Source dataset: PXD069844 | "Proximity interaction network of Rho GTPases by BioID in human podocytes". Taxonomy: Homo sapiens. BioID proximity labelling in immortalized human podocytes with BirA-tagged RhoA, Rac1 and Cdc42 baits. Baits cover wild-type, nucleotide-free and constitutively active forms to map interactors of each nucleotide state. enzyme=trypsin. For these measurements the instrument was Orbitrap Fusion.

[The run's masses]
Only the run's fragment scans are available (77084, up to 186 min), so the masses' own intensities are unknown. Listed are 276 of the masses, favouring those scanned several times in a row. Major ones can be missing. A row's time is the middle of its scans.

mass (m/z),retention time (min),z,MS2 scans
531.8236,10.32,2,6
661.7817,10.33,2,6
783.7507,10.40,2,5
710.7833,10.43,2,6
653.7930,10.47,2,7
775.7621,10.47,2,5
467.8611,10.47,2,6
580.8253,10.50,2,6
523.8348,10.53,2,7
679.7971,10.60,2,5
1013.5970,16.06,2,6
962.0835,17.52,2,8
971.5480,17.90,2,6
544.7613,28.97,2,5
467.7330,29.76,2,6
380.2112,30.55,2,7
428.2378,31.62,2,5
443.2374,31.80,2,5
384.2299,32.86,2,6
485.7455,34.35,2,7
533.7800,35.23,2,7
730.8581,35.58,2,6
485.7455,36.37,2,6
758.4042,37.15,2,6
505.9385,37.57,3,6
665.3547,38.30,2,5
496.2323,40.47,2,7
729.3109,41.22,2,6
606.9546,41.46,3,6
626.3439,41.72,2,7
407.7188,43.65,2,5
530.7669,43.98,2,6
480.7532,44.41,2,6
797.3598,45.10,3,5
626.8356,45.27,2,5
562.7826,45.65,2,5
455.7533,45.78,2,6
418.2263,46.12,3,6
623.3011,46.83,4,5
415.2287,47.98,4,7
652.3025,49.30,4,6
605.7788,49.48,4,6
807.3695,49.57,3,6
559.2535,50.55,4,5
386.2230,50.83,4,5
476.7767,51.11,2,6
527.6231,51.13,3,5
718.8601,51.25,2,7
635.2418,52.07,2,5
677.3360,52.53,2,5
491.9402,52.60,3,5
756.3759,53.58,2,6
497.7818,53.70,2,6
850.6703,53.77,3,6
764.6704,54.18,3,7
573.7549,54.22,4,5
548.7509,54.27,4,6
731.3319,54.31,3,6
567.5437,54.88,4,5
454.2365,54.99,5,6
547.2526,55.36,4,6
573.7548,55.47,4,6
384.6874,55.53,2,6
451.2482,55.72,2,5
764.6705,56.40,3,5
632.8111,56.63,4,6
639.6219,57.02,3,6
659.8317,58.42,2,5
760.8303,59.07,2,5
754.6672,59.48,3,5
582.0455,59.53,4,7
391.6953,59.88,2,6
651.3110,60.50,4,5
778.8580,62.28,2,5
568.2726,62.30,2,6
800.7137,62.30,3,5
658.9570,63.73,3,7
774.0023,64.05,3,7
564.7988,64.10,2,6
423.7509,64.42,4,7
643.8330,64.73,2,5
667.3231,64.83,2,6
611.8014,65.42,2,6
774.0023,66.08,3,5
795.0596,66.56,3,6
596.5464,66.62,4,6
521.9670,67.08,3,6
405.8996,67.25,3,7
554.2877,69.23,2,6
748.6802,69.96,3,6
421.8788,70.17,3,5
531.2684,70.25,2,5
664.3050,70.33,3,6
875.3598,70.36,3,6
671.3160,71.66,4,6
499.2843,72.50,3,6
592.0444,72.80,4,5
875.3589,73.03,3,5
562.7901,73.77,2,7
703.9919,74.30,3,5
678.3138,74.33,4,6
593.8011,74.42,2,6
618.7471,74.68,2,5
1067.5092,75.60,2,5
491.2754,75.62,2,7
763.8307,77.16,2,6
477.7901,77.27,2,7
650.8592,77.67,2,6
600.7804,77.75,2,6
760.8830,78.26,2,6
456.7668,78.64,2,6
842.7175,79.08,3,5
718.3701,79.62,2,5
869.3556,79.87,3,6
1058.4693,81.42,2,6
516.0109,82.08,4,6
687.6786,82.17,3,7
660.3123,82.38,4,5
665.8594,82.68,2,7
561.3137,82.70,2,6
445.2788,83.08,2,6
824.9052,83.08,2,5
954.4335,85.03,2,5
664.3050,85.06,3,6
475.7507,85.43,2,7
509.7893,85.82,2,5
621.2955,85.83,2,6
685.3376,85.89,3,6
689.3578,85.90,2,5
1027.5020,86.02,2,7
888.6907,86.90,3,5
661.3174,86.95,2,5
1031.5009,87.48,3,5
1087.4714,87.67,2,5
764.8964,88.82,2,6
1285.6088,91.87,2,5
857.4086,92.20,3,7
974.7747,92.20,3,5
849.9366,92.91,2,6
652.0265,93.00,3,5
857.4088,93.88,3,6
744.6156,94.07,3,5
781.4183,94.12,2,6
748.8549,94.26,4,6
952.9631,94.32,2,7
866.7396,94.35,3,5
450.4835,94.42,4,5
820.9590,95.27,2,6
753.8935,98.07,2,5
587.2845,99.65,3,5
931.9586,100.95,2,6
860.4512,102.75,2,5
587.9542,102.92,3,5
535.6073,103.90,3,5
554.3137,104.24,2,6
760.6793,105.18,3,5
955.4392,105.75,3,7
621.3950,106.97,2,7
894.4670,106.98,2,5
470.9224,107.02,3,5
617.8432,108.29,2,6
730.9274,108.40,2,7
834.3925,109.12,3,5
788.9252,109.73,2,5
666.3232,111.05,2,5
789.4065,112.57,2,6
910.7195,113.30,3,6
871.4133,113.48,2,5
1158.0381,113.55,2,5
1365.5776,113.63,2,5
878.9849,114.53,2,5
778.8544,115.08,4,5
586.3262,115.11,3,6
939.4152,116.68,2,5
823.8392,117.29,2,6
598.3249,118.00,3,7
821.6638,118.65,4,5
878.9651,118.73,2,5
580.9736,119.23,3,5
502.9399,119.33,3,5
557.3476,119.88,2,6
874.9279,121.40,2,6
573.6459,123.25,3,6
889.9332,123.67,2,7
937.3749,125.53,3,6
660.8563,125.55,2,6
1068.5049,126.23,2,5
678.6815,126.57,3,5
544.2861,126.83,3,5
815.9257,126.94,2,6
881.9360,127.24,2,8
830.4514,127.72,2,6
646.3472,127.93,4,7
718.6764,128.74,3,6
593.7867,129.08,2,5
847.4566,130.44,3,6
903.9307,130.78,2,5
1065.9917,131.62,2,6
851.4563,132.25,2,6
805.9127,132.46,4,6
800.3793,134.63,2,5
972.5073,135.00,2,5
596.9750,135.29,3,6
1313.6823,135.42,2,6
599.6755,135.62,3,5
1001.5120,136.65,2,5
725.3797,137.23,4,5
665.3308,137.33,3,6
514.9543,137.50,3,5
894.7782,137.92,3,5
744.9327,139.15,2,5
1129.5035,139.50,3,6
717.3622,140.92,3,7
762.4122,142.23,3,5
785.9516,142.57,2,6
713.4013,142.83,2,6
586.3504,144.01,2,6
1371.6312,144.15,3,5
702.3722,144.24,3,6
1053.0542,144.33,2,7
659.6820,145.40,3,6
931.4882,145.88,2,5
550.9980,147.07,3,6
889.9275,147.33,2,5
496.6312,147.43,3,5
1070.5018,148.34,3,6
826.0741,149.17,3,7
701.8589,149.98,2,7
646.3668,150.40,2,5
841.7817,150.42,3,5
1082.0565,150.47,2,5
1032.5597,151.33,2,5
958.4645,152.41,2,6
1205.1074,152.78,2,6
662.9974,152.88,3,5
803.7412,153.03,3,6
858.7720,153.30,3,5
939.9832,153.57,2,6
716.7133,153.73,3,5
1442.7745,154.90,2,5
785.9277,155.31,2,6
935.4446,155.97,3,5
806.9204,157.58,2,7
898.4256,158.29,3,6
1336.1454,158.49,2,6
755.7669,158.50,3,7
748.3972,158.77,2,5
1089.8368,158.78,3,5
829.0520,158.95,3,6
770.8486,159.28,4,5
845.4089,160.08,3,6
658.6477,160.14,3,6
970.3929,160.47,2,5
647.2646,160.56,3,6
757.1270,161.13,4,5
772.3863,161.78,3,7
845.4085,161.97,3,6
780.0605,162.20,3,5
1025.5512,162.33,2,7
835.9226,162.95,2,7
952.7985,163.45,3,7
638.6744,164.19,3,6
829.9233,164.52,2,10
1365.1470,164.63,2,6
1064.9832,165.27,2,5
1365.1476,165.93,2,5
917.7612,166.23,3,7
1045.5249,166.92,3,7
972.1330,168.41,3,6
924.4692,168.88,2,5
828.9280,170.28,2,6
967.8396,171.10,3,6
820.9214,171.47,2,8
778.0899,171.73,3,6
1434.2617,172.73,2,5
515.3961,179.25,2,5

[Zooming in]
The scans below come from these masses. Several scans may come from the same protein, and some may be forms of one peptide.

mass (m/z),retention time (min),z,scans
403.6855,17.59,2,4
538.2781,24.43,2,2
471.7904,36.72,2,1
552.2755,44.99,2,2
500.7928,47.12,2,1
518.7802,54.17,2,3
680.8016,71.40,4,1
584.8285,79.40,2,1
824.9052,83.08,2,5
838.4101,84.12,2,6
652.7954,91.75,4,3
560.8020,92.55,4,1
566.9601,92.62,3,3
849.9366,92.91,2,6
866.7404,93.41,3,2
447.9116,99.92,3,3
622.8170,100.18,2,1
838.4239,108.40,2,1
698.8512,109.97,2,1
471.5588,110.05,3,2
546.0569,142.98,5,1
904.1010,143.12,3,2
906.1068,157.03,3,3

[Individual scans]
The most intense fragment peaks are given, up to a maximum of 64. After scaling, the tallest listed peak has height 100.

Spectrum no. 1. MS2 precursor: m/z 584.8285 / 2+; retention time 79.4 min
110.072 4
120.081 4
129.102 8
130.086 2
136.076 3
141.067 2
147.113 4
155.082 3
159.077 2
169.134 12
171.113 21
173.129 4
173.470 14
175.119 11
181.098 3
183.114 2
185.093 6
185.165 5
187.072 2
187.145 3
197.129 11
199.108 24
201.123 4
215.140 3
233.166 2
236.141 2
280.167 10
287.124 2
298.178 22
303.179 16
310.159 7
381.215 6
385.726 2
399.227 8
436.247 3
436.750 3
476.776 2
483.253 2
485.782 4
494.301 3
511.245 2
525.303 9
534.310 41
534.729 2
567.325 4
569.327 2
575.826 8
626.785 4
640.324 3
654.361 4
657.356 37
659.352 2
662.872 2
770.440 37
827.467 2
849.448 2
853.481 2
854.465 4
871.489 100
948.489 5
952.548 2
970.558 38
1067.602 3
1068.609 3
Ranking:
* TPVTLK[Biotin]QR | 0.90
Source protein: Lamina-associated polypeptide 2, isoforms beta/gamma (TMPO, P42167)
Annotated peaks:
internal PV-CO: 169.134
a2: 171.113
internal VT-CO: 173.129
y1: 175.119
b2-H2O: 181.098
internal VT-H2O: 183.114
internal TL-CO: 187.145
internal PV: 197.129
b2: 199.108
internal VT: 201.123
internal TL: 215.140
b3-H2O: 280.167
b3: 298.178
y2: 303.179
b4-H2O: 381.215
y4^2: 385.726
b4: 399.227
y5^2: 436.247
y5^2 isotope: 436.750
y6-H2O^2: 476.776
y6^2: 485.782
b5-H2O: 494.301
y7-H2O^2: 525.303
y7^2: 534.310
prec-H2O^2: 575.826
y3-NH3: 640.324
y3: 657.356
y4: 770.440
y5-H2O: 853.481
y5-NH3: 854.465
y5: 871.489
y6-H2O: 952.548
y6: 970.558
y7: 1067.602
y7 isotope: 1068.609

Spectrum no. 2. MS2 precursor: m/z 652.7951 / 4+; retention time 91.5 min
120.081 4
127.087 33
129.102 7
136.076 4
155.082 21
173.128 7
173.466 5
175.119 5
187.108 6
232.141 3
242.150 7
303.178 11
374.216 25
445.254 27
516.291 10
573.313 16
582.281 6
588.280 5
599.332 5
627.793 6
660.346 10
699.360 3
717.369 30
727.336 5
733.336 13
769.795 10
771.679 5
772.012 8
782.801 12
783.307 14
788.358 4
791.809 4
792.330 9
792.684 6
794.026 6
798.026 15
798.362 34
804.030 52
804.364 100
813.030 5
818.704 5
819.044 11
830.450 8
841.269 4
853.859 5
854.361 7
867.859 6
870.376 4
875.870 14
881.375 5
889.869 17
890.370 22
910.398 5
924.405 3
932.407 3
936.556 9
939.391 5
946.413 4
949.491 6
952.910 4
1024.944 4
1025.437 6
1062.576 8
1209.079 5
Ranking:
* GPPDFSSDEEREPTPVLGSGAAAAGR with a calcium ion in place of two protons (+37.947 Da) (unlocalised) | 0.90
Source protein: Lamina-associated polypeptide 2, isoforms beta/gamma (TMPO, P42167)
Annotated peaks:
Imm-F: 120.081
a2: 127.087
b2: 155.082
y1: 175.119
y2: 232.141
y3: 303.178
y4: 374.216
y5: 445.254
y6: 516.291
y7: 573.313
y8: 660.346
y9-H2O: 699.360
y9: 717.369
b14-H2O^2: 782.801
b14-H2O^2 isotope: 783.307
b14^2: 791.809
y24^3: 818.704
y24^3 isotope: 819.044
y10: 830.450
b8: 841.269
b16^2: 889.869
b16^2 isotope: 890.370
b17^2: 946.413

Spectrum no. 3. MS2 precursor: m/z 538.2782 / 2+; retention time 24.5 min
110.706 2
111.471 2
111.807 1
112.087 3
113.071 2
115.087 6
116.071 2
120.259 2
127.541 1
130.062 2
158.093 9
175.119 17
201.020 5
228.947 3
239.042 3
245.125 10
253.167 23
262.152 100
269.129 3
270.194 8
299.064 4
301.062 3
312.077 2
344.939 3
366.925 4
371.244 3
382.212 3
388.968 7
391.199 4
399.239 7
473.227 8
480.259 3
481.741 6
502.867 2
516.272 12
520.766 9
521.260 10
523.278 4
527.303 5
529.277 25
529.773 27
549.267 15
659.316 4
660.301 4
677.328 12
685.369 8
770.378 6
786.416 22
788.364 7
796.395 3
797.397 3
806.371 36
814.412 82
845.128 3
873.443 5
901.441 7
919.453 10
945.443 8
Ranking:
* LREQGTESR | 0.99
Source protein: Lamina-associated polypeptide 2, isoforms beta/gamma (TMPO, P42167)
Annotated peaks:
Imm-R-NH3: 112.087
y1-NH3: 158.093
y1: 175.119
y2-NH3: 245.125
b2-NH3: 253.167
y2: 262.152
b2: 270.194
a3: 371.244
b3-NH3: 382.212
y3: 391.199
b3: 399.239
y8-NH3^2: 473.227
y8^2: 481.741
b4: 527.303
prec-H2O^2: 529.277
prec-NH3^2: 529.773
y5: 549.267
y6-H2O: 659.316
y6-NH3: 660.301
y6: 677.328
b6: 685.369
a7: 786.416
y7-H2O: 788.364
b7-H2O: 796.395
b7-NH3: 797.397
y7: 806.371
b7: 814.412
b8: 901.441
y8-NH3: 945.443

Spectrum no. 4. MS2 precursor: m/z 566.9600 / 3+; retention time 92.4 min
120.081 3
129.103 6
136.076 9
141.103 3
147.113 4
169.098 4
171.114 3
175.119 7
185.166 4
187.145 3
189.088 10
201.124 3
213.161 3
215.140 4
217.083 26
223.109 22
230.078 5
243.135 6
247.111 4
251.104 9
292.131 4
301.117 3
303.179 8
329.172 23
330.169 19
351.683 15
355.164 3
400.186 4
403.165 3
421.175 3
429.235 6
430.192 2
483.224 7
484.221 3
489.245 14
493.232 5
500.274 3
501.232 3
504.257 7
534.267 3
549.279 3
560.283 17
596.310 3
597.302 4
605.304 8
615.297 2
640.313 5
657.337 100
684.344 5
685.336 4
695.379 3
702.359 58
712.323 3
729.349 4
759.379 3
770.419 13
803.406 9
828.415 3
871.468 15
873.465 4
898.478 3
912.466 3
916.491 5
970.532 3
Ranking:
* SELVAN[Deamidated]NVTLPAGEQR | 0.55
* SELVANN[Deamidated]VTLPAGEQR | 0.45
Same sequence; the site is what is uncertain.
Source protein: Lamina-associated polypeptide 2, isoforms beta/gamma (TMPO, P42167)
Annotated peaks under the best match:
internal PA-CO: 141.103
internal PA: 169.098
internal VA: 171.114
y1: 175.119
internal LV-CO: 185.166
internal TL-CO: 187.145
a2: 189.088
internal VT: 201.124
internal LV: 213.161
internal TL: 215.140
b2: 217.083
internal N[Deamidated]N: 230.078
internal EL: 243.135
internal AN[Deamidated]N: 301.117
y2: 303.179
y6^2: 329.172
b3: 330.169
internal PAGE: 355.164
internal VAN[Deamidated]N: 400.186
b4: 429.235
internal PAGEQ: 483.224
y4: 489.245
b5: 500.274
y5: 560.283
b6: 615.297
y6-NH3: 640.313
y6: 657.337
b7-NH3: 712.323
b7: 729.349
y7: 770.419
b8: 828.415
y8: 871.468
y9: 970.532

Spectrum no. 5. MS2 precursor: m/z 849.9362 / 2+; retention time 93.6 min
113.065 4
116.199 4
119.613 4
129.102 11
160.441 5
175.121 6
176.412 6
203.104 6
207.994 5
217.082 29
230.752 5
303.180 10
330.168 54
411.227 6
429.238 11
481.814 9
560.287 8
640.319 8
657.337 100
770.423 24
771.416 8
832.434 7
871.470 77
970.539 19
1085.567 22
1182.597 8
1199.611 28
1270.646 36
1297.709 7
Ranking:
* SELVANN[Deamidated]VTLPAGEQR | 0.98
Source protein: Lamina-associated polypeptide 2, isoforms beta/gamma (TMPO, P42167)
Annotated peaks:
y1: 175.121
b2: 217.082
y2: 303.180
b3: 330.168
b4-H2O: 411.227
b4: 429.238
y5: 560.287
y6: 657.337
y7: 770.423
y8: 871.470
y9: 970.539
y10: 1085.567
y11: 1199.611
y12: 1270.646

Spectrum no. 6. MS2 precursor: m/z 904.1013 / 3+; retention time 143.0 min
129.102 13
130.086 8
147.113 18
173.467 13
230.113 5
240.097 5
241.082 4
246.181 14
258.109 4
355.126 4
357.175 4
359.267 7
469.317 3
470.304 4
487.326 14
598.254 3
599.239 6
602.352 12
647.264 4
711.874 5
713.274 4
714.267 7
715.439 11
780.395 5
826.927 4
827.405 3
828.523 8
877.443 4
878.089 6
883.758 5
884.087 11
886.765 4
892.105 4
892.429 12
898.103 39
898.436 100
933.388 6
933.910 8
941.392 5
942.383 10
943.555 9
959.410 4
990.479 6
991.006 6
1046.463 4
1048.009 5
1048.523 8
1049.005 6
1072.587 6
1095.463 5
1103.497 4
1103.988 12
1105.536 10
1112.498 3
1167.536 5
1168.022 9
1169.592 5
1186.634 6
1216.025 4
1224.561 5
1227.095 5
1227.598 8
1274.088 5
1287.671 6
Ranking:
* QEDKDDLDVTELTNEDLLDQLVK with a sodium ion in place of a proton (+21.982 Da) (unlocalised) | 0.90
Source protein: Lamina-associated polypeptide 2, isoforms beta/gamma (TMPO, P42167)
Annotated peaks:
y1-H2O: 129.102
y1-NH3: 130.086
y1: 147.113
a2: 230.113
b2-H2O: 240.097
b2-NH3: 241.082
y2: 246.181
b2: 258.109
b3-H2O: 355.126
internal LDQ: 357.175
y3: 359.267
y4-H2O: 469.317
y4-NH3: 470.304
y4: 487.326
b5-H2O: 598.254
b5-NH3: 599.239
y5: 602.352
b11-NH3^2: 647.264
b6-H2O: 713.274
b6-NH3: 714.267
y6: 715.439
y14^2: 826.927
y7: 828.523
prec-H2O^3: 898.103
prec-NH3^3: 898.436
b16-NH3^2: 933.388
b8-H2O: 941.392
b8-NH3: 942.383
y8: 943.555
b8: 959.410
b18-NH3^2: 1046.463
y18^2: 1048.009
y9: 1072.587
b19-H2O^2: 1103.497
b19-NH3^2: 1103.988
y19^2: 1105.536
b19^2: 1112.498
b20-H2O^2: 1167.536
b20-NH3^2: 1168.022
y20^2: 1169.592
y10: 1186.634
b21-NH3^2: 1224.561
y21^2: 1227.095
y21^2 isotope: 1227.598
b22-NH3^2: 1274.088
y11: 1287.671

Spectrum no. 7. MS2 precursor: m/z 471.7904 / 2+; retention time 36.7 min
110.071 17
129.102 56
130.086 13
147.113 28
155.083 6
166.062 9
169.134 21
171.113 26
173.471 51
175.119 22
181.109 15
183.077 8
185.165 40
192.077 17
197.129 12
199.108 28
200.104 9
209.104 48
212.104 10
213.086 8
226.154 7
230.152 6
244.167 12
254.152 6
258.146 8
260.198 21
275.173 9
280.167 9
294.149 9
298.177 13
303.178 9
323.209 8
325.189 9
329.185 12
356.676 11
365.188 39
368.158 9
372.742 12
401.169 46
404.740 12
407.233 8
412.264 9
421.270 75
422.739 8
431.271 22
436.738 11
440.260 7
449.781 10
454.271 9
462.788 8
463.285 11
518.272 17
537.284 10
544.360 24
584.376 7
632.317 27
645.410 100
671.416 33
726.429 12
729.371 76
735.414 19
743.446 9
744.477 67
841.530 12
Against scan 1, this peptide measures about 226.08 Da lighter. Shared peaks include scan 1's b2, b3, y1 and y2. Shifted by that mass, divided by the ion's charge: scan 1's y3 to 431.271, y4 to 544.360, y5 to 645.410, y5^2 to 323.209, y6 to 744.477.
Ranking:
* TPVTLKQR | 0.99
Source protein: Lamina-associated polypeptide 2, isoforms beta/gamma (TMPO, P42167)
Annotated peaks:
a2: 171.113
y1: 175.119
b2: 199.108
b3-H2O: 280.167
b3: 298.177
y2: 303.178
y5^2: 323.209
y6^2: 372.742
y7-H2O^2: 412.264
y7^2: 421.270
y3: 431.271
prec-H2O^2: 462.788
prec-NH3^2: 463.285
y4: 544.360
y5: 645.410
y6: 744.477
y7: 841.530

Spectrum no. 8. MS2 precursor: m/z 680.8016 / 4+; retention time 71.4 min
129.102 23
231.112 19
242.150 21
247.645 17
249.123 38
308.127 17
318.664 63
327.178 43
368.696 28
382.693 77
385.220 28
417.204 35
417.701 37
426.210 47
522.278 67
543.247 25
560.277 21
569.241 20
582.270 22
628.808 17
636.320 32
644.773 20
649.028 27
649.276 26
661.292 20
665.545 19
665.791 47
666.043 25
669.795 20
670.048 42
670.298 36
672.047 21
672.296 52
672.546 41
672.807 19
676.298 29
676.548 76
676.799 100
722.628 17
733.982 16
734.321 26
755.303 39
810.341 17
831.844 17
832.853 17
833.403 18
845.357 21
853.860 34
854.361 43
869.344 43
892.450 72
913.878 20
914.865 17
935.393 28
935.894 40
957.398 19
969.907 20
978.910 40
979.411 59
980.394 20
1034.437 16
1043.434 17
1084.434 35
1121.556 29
Ranking:
* RVEHNQSYSQAGITETEWTSGSSK with a calcium ion in place of two protons (+37.947 Da); the site is not settled | 0.40
Source protein: Lamina-associated polypeptide 2, isoforms beta/gamma (TMPO, P42167), if the peptide is right
Annotated peaks:
y1-H2O: 129.102
internal AGI: 242.150
b5^2: 318.664
b6^2: 382.693
b3: 385.220
b7-H2O^2: 417.204
b7^2: 426.210
b4: 522.278
b5: 636.320
prec-H2O^4: 676.298
prec-NH3^4: 676.548
prec-NH3^4 isotope: 676.799
y15^2: 810.341
b7-H2O: 833.403
y16^2: 853.860
y16^2 isotope: 854.361
y17^2: 935.393
y17^2 isotope: 935.894
y18-H2O^2: 969.907
y18^2: 978.910
y18^2 isotope: 979.411

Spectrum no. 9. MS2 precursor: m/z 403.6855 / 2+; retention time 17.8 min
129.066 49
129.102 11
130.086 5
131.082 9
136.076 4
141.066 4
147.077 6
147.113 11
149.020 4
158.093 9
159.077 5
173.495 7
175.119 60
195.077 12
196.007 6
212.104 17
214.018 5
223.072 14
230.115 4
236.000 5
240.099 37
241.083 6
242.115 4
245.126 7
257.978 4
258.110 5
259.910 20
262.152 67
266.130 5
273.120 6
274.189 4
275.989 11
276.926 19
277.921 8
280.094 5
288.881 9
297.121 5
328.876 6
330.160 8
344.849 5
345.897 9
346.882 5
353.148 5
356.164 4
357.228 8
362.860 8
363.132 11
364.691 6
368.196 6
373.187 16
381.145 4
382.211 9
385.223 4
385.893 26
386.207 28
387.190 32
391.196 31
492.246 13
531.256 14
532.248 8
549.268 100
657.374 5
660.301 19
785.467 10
Relative to scan 3, this peptide measures about 269.19 Da lighter. Recurring here: scan 3's y1, y2, y3 and y5. Moved by the same mass: that scan's b4 to 258.110 (b2 here).
Ranking:
* EQGTESR | 0.99
Source protein: Lamina-associated polypeptide 2, isoforms beta/gamma (TMPO, P42167)
Annotated peaks:
internal GT-CO: 131.082
internal GT-H2O: 141.066
y1-NH3: 158.093
internal GT: 159.077
y1: 175.119
a2: 230.115
b2-H2O: 240.099
b2-NH3: 241.083
y2-NH3: 245.126
b2: 258.110
y2: 262.152
y5-H2O^2: 266.130
b3-H2O: 297.121
y6-H2O^2: 330.160
y3-H2O: 373.187
y3: 391.196
y4: 492.246
y5-H2O: 531.256
y5: 549.268
y6-NH3: 660.301

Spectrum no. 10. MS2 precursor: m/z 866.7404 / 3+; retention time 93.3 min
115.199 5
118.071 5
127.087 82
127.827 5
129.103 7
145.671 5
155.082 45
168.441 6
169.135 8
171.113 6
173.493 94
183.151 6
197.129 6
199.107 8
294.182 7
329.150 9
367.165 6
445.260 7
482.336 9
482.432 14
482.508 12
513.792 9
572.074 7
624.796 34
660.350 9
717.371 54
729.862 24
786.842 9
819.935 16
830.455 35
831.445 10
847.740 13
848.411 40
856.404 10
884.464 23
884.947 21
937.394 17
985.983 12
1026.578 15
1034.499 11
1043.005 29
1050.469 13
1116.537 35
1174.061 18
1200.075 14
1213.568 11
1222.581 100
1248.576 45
Ranking:
* GPPDFS[Formyl]SDEEREPTPVLGSGAAAAGR | 0.20
* GPPDFSS[Formyl]DEEREPTPVLGSGAAAAGR | 0.20
Same sequence; the site is what is uncertain.
Source protein: Lamina-associated polypeptide 2, isoforms beta/gamma (TMPO, P42167), if the peptide is right
Annotated peaks under the best match:
a2: 127.087
b2: 155.082
internal PV-CO: 169.135
internal LG: 171.113
internal PV: 197.129
internal PT: 199.107
b4: 367.165
y5: 445.260
y12^2: 513.792
y8: 660.350
y9: 717.371
b14^2: 786.842
y17^2: 819.935
y10: 830.455
y25^3: 847.740
y18^2: 884.464
y12: 1026.578
y21-NH3^2: 1034.499
y21^2: 1043.005
y22^2: 1116.537
y23^2: 1174.061
y24-H2O^2: 1213.568
y24^2: 1222.581

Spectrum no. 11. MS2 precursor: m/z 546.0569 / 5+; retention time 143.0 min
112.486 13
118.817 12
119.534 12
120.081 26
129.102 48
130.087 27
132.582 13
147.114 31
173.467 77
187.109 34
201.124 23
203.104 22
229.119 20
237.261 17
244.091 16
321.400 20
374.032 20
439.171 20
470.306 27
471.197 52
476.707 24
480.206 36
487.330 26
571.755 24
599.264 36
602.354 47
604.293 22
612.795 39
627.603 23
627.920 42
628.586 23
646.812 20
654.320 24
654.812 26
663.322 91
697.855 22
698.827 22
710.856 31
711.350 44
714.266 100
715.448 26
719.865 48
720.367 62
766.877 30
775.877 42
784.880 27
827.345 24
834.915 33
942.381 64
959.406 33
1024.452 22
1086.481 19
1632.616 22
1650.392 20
Ranking:
* QEDKDDLDVTELTNEDLLDQLVK with a calcium ion in place of two protons (+37.947 Da) (unlocalised) | 0.40
Source protein: Lamina-associated polypeptide 2, isoforms beta/gamma (TMPO, P42167), if the peptide is right
Annotated peaks:
y1-H2O: 129.102
y1-NH3: 130.087
y1: 147.114
internal VT: 201.124
internal DL: 229.119
y4-NH3: 470.306
b8-H2O^2: 471.197
b8^2: 480.206
y4: 487.330
b10-NH3^2: 571.755
y5: 602.354
y10-NH3^2: 604.293
y10^2: 612.795
y11-H2O^2: 654.320
y11-NH3^2: 654.812
y11^2: 663.322
y12-H2O^2: 710.856
y12-NH3^2: 711.350
b6-NH3: 714.266
y6: 715.448
y12^2: 719.865
y12^2 isotope: 720.367
y13-NH3^2: 775.877
b7-NH3: 827.345
y14^2: 834.915
b8-NH3: 942.381
b8: 959.406

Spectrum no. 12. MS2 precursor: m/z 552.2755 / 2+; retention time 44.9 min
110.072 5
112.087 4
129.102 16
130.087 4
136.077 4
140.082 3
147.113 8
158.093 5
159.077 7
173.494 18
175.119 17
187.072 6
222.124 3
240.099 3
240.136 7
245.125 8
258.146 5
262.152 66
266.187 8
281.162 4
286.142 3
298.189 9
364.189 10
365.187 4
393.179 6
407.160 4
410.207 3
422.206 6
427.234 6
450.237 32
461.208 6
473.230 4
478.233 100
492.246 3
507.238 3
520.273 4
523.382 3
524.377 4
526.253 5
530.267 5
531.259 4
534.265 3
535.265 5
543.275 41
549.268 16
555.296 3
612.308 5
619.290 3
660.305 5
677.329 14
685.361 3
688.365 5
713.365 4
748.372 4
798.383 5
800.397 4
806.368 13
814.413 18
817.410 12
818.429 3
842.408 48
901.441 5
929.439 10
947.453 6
Relative to scan 3, the neutral mass is about 27.99 Da heavier. The peaks in common include that scan's y1, y2, y5, y6 and y7. Moved by the same mass: scan 3's b2 to 298.189, b3 to 427.234, b4 to 555.296, b6 to 713.365, b7 to 842.408.
Ranking:
* [Formyl]-LREQGTESR | 0.85
Source protein: Lamina-associated polypeptide 2, isoforms beta/gamma (TMPO, P42167)
Annotated peaks:
Imm-R-NH3: 112.087
y1-NH3: 158.093
internal GT: 159.077
y1: 175.119
y2-NH3: 245.125
y2: 262.152
b2-NH3: 281.162
b2: 298.189
b3-NH3: 410.207
b3: 427.234
y8-NH3^2: 473.230
y4: 492.246
y5-H2O: 531.259
prec-H2O^2: 543.275
y5: 549.268
b4: 555.296
b5: 612.308
y6-NH3: 660.305
y6: 677.329
b6: 713.365
y7: 806.368
a7: 814.413
b7: 842.408
a8: 901.441
b8: 929.439

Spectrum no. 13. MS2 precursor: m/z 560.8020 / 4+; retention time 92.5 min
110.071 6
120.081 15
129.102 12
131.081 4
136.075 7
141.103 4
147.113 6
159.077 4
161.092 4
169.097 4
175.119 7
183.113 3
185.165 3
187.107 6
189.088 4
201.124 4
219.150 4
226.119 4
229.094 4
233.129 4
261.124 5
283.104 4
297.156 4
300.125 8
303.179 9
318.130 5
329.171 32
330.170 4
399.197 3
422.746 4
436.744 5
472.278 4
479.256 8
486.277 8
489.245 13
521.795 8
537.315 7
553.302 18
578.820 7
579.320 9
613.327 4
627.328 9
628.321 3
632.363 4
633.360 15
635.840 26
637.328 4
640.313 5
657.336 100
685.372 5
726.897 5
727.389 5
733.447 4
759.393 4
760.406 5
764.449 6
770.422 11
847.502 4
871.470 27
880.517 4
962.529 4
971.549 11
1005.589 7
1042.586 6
Ranking:
* DKLK[Carboxymethyl]SELVANNVTLPAGEQR | 0.40
* DK[Carboxymethyl]LKSELVANNVTLPAGEQR | 0.30
Same sequence; the site is what is uncertain.
Source protein: Lamina-associated polypeptide 2, isoforms beta/gamma (TMPO, P42167), if the peptide is right
Annotated peaks under the best match:
internal PA-CO: 141.103
internal PA: 169.097
y1: 175.119
internal VT-H2O: 183.113
internal VT: 201.124
b2-H2O: 226.119
internal NN: 229.094
y2: 303.179
y6^2: 329.171
internal SEL: 330.170
b7^2: 436.744
b8^2: 486.277
y4: 489.245
b9^2: 521.795
b10^2: 578.820
b10^2 isotope: 579.320
b5-NH3: 613.327
b11-NH3^2: 627.328
b11^2: 635.840
y6-NH3: 640.313
y6: 657.336
b12^2: 685.372
b13-H2O^2: 726.897
b13-NH3^2: 727.389
b6: 759.393
y7: 770.422
y8: 871.470
b8: 971.549
b9: 1042.586

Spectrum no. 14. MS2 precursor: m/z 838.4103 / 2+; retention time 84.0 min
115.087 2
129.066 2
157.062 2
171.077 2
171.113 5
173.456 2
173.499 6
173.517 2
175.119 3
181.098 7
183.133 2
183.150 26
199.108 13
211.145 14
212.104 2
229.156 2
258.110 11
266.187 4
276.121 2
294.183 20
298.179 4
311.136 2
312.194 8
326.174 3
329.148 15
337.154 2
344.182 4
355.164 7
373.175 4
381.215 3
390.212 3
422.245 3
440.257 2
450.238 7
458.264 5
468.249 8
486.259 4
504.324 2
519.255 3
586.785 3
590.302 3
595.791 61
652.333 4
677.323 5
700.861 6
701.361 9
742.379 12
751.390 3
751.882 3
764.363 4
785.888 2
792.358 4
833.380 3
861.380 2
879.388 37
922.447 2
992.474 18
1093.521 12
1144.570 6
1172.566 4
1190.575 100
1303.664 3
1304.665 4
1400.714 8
Ranking:
* SSTPLPTISS[Formyl]SAENTR | 0.65
* SSTPLPTIS[Formyl]SSAENTR | 0.25
Same sequence; the site is what is uncertain.
Source protein: Lamina-associated polypeptide 2, isoforms beta/gamma (TMPO, P42167)
Annotated peaks under the best match:
b2-H2O: 157.062
internal TP-CO: 171.113
y1: 175.119
internal TP-H2O: 181.098
internal PL-CO: 183.150
internal TP: 199.108
internal PL: 211.145
b3-H2O: 258.110
b3: 276.121
internal TPL-H2O: 294.183
internal TPL: 312.194
b4-H2O: 355.164
b4: 373.175
y3: 390.212
a5: 458.264
b5-H2O: 468.249
b5: 486.259
y4: 519.255
y11-H2O^2: 586.785
y11^2: 595.791
y12^2: 652.333
y6: 677.323
y13^2: 700.861
y13^2 isotope: 701.361
y14-H2O^2: 742.379
y14^2: 751.390
y15-H2O^2: 785.888
y7: 792.358
y8-H2O: 861.380
y8: 879.388
y9: 992.474
y10: 1093.521
y11-H2O: 1172.566
y11: 1190.575
y12: 1303.664
y12 isotope: 1304.665
y13: 1400.714

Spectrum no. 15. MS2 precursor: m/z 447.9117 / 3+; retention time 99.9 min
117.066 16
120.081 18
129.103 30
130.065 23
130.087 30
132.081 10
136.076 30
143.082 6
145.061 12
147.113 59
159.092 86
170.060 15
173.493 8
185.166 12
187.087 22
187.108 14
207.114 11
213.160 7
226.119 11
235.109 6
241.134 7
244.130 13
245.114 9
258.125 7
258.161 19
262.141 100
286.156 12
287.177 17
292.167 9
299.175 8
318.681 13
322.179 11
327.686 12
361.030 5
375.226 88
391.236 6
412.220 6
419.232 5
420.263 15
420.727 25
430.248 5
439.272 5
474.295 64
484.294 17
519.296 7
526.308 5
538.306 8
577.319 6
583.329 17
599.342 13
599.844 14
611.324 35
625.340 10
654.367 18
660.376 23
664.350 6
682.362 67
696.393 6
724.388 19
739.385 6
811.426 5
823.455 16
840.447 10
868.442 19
Ranking:
* KVM[Oxidation]HLQDVEVK | 0.65
Source protein: E3 ubiquitin-protein ligase TRIM4 (TRIM4, Q9C037), if the peptide is right
Annotated peaks:
y1-H2O: 129.103
y1-NH3: 130.087
y1: 147.113
y5-H2O^2: 286.156
y3: 375.226
y4: 474.295
a7: 840.447
b7: 868.442

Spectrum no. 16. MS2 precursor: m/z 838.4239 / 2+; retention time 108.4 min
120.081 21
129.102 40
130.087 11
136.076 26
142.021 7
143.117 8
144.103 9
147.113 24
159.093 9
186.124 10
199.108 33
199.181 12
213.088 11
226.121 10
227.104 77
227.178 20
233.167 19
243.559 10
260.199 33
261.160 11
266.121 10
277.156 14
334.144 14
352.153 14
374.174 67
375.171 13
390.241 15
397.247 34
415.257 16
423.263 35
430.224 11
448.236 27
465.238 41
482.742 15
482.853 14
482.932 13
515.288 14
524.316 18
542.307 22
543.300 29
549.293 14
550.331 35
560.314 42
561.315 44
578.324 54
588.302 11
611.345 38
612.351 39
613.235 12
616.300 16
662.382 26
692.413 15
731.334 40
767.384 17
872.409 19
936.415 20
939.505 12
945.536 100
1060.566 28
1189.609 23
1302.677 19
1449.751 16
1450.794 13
Ranking:
* PEFLEDPSVLTK[Carboxymethyl]DK | 0.70
Source protein: Lamina-associated polypeptide 2, isoforms beta/gamma (TMPO, P42167), if the peptide is right
Annotated peaks:
Imm-F: 120.081
y1-H2O: 129.102
y1-NH3: 130.087
y1: 147.113
a2: 199.108
b2: 227.104
b3: 374.174
internal PSVL: 397.247
y3-H2O: 430.224
y3: 448.236
y4: 549.293
b5: 616.300
y5: 662.382
b6: 731.334
y8: 945.536
y9: 1060.566
y10: 1189.609
y11: 1302.677
y12: 1449.751

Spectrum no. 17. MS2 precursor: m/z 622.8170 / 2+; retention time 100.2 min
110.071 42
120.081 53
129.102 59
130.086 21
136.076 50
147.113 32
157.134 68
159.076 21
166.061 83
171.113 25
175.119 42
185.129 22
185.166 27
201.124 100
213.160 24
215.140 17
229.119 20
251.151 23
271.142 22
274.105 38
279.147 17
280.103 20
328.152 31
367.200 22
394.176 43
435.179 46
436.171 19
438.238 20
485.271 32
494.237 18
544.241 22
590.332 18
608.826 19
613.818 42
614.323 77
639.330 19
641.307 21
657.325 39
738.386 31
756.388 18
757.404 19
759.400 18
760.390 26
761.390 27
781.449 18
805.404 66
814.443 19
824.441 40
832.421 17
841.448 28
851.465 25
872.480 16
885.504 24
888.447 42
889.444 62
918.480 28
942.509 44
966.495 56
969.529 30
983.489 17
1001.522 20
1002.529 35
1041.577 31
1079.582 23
Ranking:
* [Formyl]-HLDLSNVAGYK | 0.90
Source protein: Protein kinase C and casein kinase substrate in neurons protein 2 (PACSIN2, Q9UNF0)
Annotated peaks:
Imm-H: 110.071
y1-H2O: 129.102
y1-NH3: 130.086
Imm-Y: 136.076
y1: 147.113
b1: 166.061
a2: 251.151
b2: 279.147
y3: 367.200
b3: 394.176
y4: 438.238
prec-H2O^2: 613.818
y7: 738.386
y8: 851.465
y9: 966.495
y10: 1079.582

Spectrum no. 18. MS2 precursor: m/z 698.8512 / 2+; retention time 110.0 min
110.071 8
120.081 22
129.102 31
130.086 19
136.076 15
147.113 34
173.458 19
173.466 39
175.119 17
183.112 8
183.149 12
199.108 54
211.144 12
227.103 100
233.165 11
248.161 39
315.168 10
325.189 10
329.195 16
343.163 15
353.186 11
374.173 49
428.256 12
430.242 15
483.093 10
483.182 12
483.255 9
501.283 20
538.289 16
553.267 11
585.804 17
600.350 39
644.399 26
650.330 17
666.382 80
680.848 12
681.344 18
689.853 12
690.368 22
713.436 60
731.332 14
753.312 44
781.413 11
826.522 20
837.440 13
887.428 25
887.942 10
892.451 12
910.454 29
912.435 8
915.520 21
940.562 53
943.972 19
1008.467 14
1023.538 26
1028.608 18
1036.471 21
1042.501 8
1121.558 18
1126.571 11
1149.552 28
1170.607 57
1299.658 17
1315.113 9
Ranking:
* PEFLEDPSVLTK plus a sodium ion in place of a proton (+21.982 Da), site not determined | 0.90
Source protein: Lamina-associated polypeptide 2, isoforms beta/gamma (TMPO, P42167)
Annotated peaks:
Imm-F: 120.081
y1-H2O: 129.102
y1-NH3: 130.086
y1: 147.113
a2: 199.108
b2: 227.103
y2: 248.161
b3: 374.173
y10^2: 585.804
y6: 644.399
y11^2: 650.330
prec-H2O^2: 689.853
b6: 753.312
y7: 781.413
y8-H2O: 892.451
y8: 910.454
a9: 1008.467
y9: 1023.538
b9: 1036.471
a10: 1121.558
b10: 1149.552
y10: 1170.607
y11: 1299.658

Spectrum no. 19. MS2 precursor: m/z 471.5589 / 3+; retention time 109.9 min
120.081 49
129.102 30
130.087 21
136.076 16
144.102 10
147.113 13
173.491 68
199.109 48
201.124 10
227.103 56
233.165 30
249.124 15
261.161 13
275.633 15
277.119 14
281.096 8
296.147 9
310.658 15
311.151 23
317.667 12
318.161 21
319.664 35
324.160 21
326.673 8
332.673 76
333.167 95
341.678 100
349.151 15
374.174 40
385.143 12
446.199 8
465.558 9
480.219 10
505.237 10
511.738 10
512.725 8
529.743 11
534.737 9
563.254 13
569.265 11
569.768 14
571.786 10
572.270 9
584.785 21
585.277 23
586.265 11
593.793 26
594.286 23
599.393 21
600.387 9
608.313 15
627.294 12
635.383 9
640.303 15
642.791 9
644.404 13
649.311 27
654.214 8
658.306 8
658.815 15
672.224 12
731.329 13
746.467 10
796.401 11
Ranking:
* PEFLEDPSVLTK with a calcium ion in place of two protons (+37.947 Da); the site is not settled | 0.40
Source protein: Lamina-associated polypeptide 2, isoforms beta/gamma (TMPO, P42167), if the peptide is right
Annotated peaks:
Imm-F: 120.081
y1-H2O: 129.102
y1-NH3: 130.087
y1: 147.113
a2: 199.109
b2: 227.103
b3: 374.174
prec-H2O^3: 465.558
y9-NH3^2: 511.738
y10-H2O^2: 584.785
y10-NH3^2: 585.277
y10^2: 593.793
y6: 644.404
y11-H2O^2: 649.311
y11^2: 658.306

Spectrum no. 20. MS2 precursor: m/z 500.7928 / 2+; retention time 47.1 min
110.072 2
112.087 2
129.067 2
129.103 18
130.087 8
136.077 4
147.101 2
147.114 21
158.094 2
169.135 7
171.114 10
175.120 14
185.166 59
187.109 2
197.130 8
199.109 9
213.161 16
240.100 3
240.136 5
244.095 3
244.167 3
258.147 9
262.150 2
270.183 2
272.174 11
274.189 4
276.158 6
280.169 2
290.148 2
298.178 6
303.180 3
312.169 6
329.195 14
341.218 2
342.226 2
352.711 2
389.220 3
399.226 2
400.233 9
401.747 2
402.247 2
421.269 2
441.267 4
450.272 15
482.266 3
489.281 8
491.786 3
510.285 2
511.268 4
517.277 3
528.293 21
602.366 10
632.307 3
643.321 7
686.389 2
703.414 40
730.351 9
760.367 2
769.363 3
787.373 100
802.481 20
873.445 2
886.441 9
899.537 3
Against scan 7, this peptide measures about 58.00 Da heavier. The peaks in common include scan 7's b2, b3, y1 and y2. Shifted by that mass, divided by the ion's charge: that scan's y3 to 489.281, y4 to 602.366, y5 to 703.414, y6 to 802.481, y6^2 to 401.747.
Ranking:
* TPVTLK[Carboxymethyl]QR | 0.75
Source protein: Lamina-associated polypeptide 2, isoforms beta/gamma (TMPO, P42167), if the peptide is right
Annotated peaks:
Imm-R-NH3: 112.087
y1-NH3: 158.094
a2: 171.114
y1: 175.120
b2: 199.109
a3: 270.183
b3-H2O: 280.169
b3: 298.178
y2: 303.180
b4: 399.226
y6^2: 401.747
y7-H2O^2: 441.267
y7^2: 450.272
y3: 489.281
prec-H2O^2: 491.786
y4: 602.366
y5-NH3: 686.389
y5: 703.414
y6: 802.481
y7: 899.537

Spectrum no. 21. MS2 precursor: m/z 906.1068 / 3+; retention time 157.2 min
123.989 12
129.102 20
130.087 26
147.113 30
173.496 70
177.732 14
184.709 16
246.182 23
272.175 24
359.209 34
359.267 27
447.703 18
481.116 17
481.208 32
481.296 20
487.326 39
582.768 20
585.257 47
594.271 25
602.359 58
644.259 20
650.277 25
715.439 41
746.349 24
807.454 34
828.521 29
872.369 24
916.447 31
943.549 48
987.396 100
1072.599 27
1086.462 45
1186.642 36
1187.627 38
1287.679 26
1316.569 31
Relative to scan 6, the neutral mass is about 6.02 Da heavier. Recurring here: scan 6's y4, y5, y6, y7, y8, y9, y10 and y11.
Ranking:
* [Formyl]-QEDKDDLDVTELTNEDLLDQLVK | 0.85
Source protein: Lamina-associated polypeptide 2, isoforms beta/gamma (TMPO, P42167)
Annotated peaks:
y1-H2O: 129.102
y1-NH3: 130.087
y1: 147.113
y2: 246.182
y3: 359.267
y4: 487.326
b10-H2O^2: 585.257
y5: 602.359
b5: 644.259
b11-NH3^2: 650.277
y6: 715.439
y7: 828.521
b7: 872.369
y8: 943.549
b8: 987.396
y9: 1072.599
b9: 1086.462
y10: 1186.642
y11: 1287.679
b11: 1316.569

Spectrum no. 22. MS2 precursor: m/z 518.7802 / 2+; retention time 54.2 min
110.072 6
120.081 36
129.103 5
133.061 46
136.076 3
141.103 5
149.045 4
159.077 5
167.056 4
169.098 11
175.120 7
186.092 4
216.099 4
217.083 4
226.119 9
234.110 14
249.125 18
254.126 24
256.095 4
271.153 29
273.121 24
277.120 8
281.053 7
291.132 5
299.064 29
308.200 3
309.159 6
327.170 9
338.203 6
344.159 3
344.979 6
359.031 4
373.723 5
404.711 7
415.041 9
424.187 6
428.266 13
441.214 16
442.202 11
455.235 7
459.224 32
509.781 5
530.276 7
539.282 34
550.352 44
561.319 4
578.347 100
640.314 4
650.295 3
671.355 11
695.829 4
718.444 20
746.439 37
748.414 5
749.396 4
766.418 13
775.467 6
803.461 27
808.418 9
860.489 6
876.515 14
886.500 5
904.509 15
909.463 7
Ranking:
* NRPPLPAGTN | 0.99
Source protein: Lamina-associated polypeptide 2, isoforms beta/gamma (TMPO, P42167)
Annotated peaks:
y1: 133.061
internal PA-CO: 141.103
internal GT: 159.077
internal PA: 169.098
y2-H2O: 216.099
y2-NH3: 217.083
internal PAG: 226.119
y2: 234.110
b2-NH3: 254.126
b2: 271.153
y3-H2O: 273.121
y3: 291.132
internal PPL: 308.200
internal PAGT: 327.170
b6^2: 338.203
y4-H2O: 344.159
b7^2: 373.723
y5-H2O: 441.214
y5-NH3: 442.202
y5: 459.224
prec-H2O^2: 509.781
a5: 550.352
b5-NH3: 561.319
b5: 578.347
a7: 718.444
b7: 746.439
y8-NH3: 749.396
y8: 766.418
a8: 775.467
b8: 803.461
a9: 876.515
b9-H2O: 886.500
b9: 904.509

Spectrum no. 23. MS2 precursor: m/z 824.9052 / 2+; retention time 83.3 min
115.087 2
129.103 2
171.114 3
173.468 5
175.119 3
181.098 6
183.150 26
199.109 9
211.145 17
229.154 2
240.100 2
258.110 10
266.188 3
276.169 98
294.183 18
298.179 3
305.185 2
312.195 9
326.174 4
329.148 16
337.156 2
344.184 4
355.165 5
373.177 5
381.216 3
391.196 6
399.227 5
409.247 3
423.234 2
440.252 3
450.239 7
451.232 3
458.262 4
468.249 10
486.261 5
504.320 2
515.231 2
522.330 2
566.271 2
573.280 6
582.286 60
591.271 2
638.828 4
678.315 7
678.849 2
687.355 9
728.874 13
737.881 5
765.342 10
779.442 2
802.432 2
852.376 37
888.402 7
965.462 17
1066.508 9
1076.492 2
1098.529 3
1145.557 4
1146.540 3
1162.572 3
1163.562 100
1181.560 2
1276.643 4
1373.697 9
Ranking:
* SSTPLPTISSSAEN[Deamidated]TR | 0.99
Source protein: Lamina-associated polypeptide 2, isoforms beta/gamma (TMPO, P42167)
Annotated peaks:
internal TP-CO: 171.114
y1: 175.119
internal TP-H2O: 181.098
internal PL-CO: 183.150
internal TP: 199.109
internal PL: 211.145
b3-H2O: 258.110
y2: 276.169
internal TPL-H2O: 294.183
internal TPL: 312.195
b4-H2O: 355.165
b4: 373.177
y3: 391.196
internal STPL: 399.227
internal TPLP: 409.247
a5: 458.262
b5-H2O: 468.249
b5: 486.261
internal PLPTI: 522.330
y11-H2O^2: 573.280
y11^2: 582.286
y5: 591.271
y12^2: 638.828
y6: 678.315
y13^2: 687.355
y14-H2O^2: 728.874
y14^2: 737.881
y7: 765.342
b8-H2O: 779.442
y8: 852.376
y9: 965.462
y10: 1066.508
y11-H2O: 1145.557
y11-NH3: 1146.540
y11: 1163.562
y12: 1276.643
y13: 1373.697

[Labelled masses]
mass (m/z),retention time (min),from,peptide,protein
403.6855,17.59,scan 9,EQGTESR,TMPO
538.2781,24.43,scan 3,LREQGTESR,TMPO
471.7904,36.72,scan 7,TPVTLKQR,TMPO
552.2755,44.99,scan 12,[Formyl]-LREQGTESR,TMPO
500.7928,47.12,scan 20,TPVTLK[Carboxymethyl]QR (uncertain),"TMPO, if the peptide is right"
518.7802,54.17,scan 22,NRPPLPAGTN,TMPO
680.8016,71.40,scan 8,RVEHNQSYSQAGITETEWTSGSSK + a calcium ion in place of two protons (+37.947 Da) (site open) (only a guess),"TMPO, if the peptide is right"
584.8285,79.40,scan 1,TPVTLK[Biotin]QR,TMPO
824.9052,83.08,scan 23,SSTPLPTISSSAEN[Deamidated]TR,TMPO
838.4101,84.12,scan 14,SSTPLPTISS[Formyl]SAENTR (site uncertain),TMPO
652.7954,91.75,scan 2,"GPPDFSSDEEREPTPVLGSGAAAAGR plus a calcium ion in place of two protons (+37.947 Da), site not determined",TMPO
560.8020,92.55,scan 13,DKLK[Carboxymethyl]SELVANNVTLPAGEQR (only a guess),"TMPO, if the peptide is right"
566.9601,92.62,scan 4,SELVAN[Deamidated]NVTLPAGEQR (site uncertain),TMPO
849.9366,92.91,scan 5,SELVANN[Deamidated]VTLPAGEQR,TMPO
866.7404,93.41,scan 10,GPPDFS[Formyl]SDEEREPTPVLGSGAAAAGR (only a guess),"TMPO, if the peptide is right"
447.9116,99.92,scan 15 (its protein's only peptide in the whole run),KVM[Oxidation]HLQDVEVK (uncertain),"TRIM4, if the peptide is right (rests on one peptide)"
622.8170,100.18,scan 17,[Formyl]-HLDLSNVAGYK,PACSIN2
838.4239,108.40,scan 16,PEFLEDPSVLTK[Carboxymethyl]DK (uncertain),"TMPO, if the peptide is right"
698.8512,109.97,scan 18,PEFLEDPSVLTK with a sodium ion in place of a proton (+21.982 Da) (unlocalised),TMPO
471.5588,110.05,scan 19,PEFLEDPSVLTK + a calcium ion in place of two protons (+37.947 Da) (site open) (only a guess),"TMPO, if the peptide is right"
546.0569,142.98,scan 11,"QEDKDDLDVTELTNEDLLDQLVK and a calcium ion in place of two protons (+37.947 Da), position not fixed by the fragments (only a guess)","TMPO, if the peptide is right"
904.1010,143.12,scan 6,"QEDKDDLDVTELTNEDLLDQLVK plus a sodium ion in place of a proton (+21.982 Da), site not determined",TMPO
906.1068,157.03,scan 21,[Formyl]-QEDKDDLDVTELTNEDLLDQLVK,TMPO

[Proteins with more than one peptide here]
- Scans 1, 2, 3, 4, 5, 6, 7, 9, 12, 14, 18, 21, 22 and 23: 9 peptides of Lamina-associated polypeptide 2, isoforms beta/gamma (TMPO, P42167). These scans cover residues 2-13, 18-33, 49-58, 61-86, 104-126, 149-173 and 208-215 of its 454 residues. Scans 8, 10, 11, 13, 16, 19 and 20 may belong here too.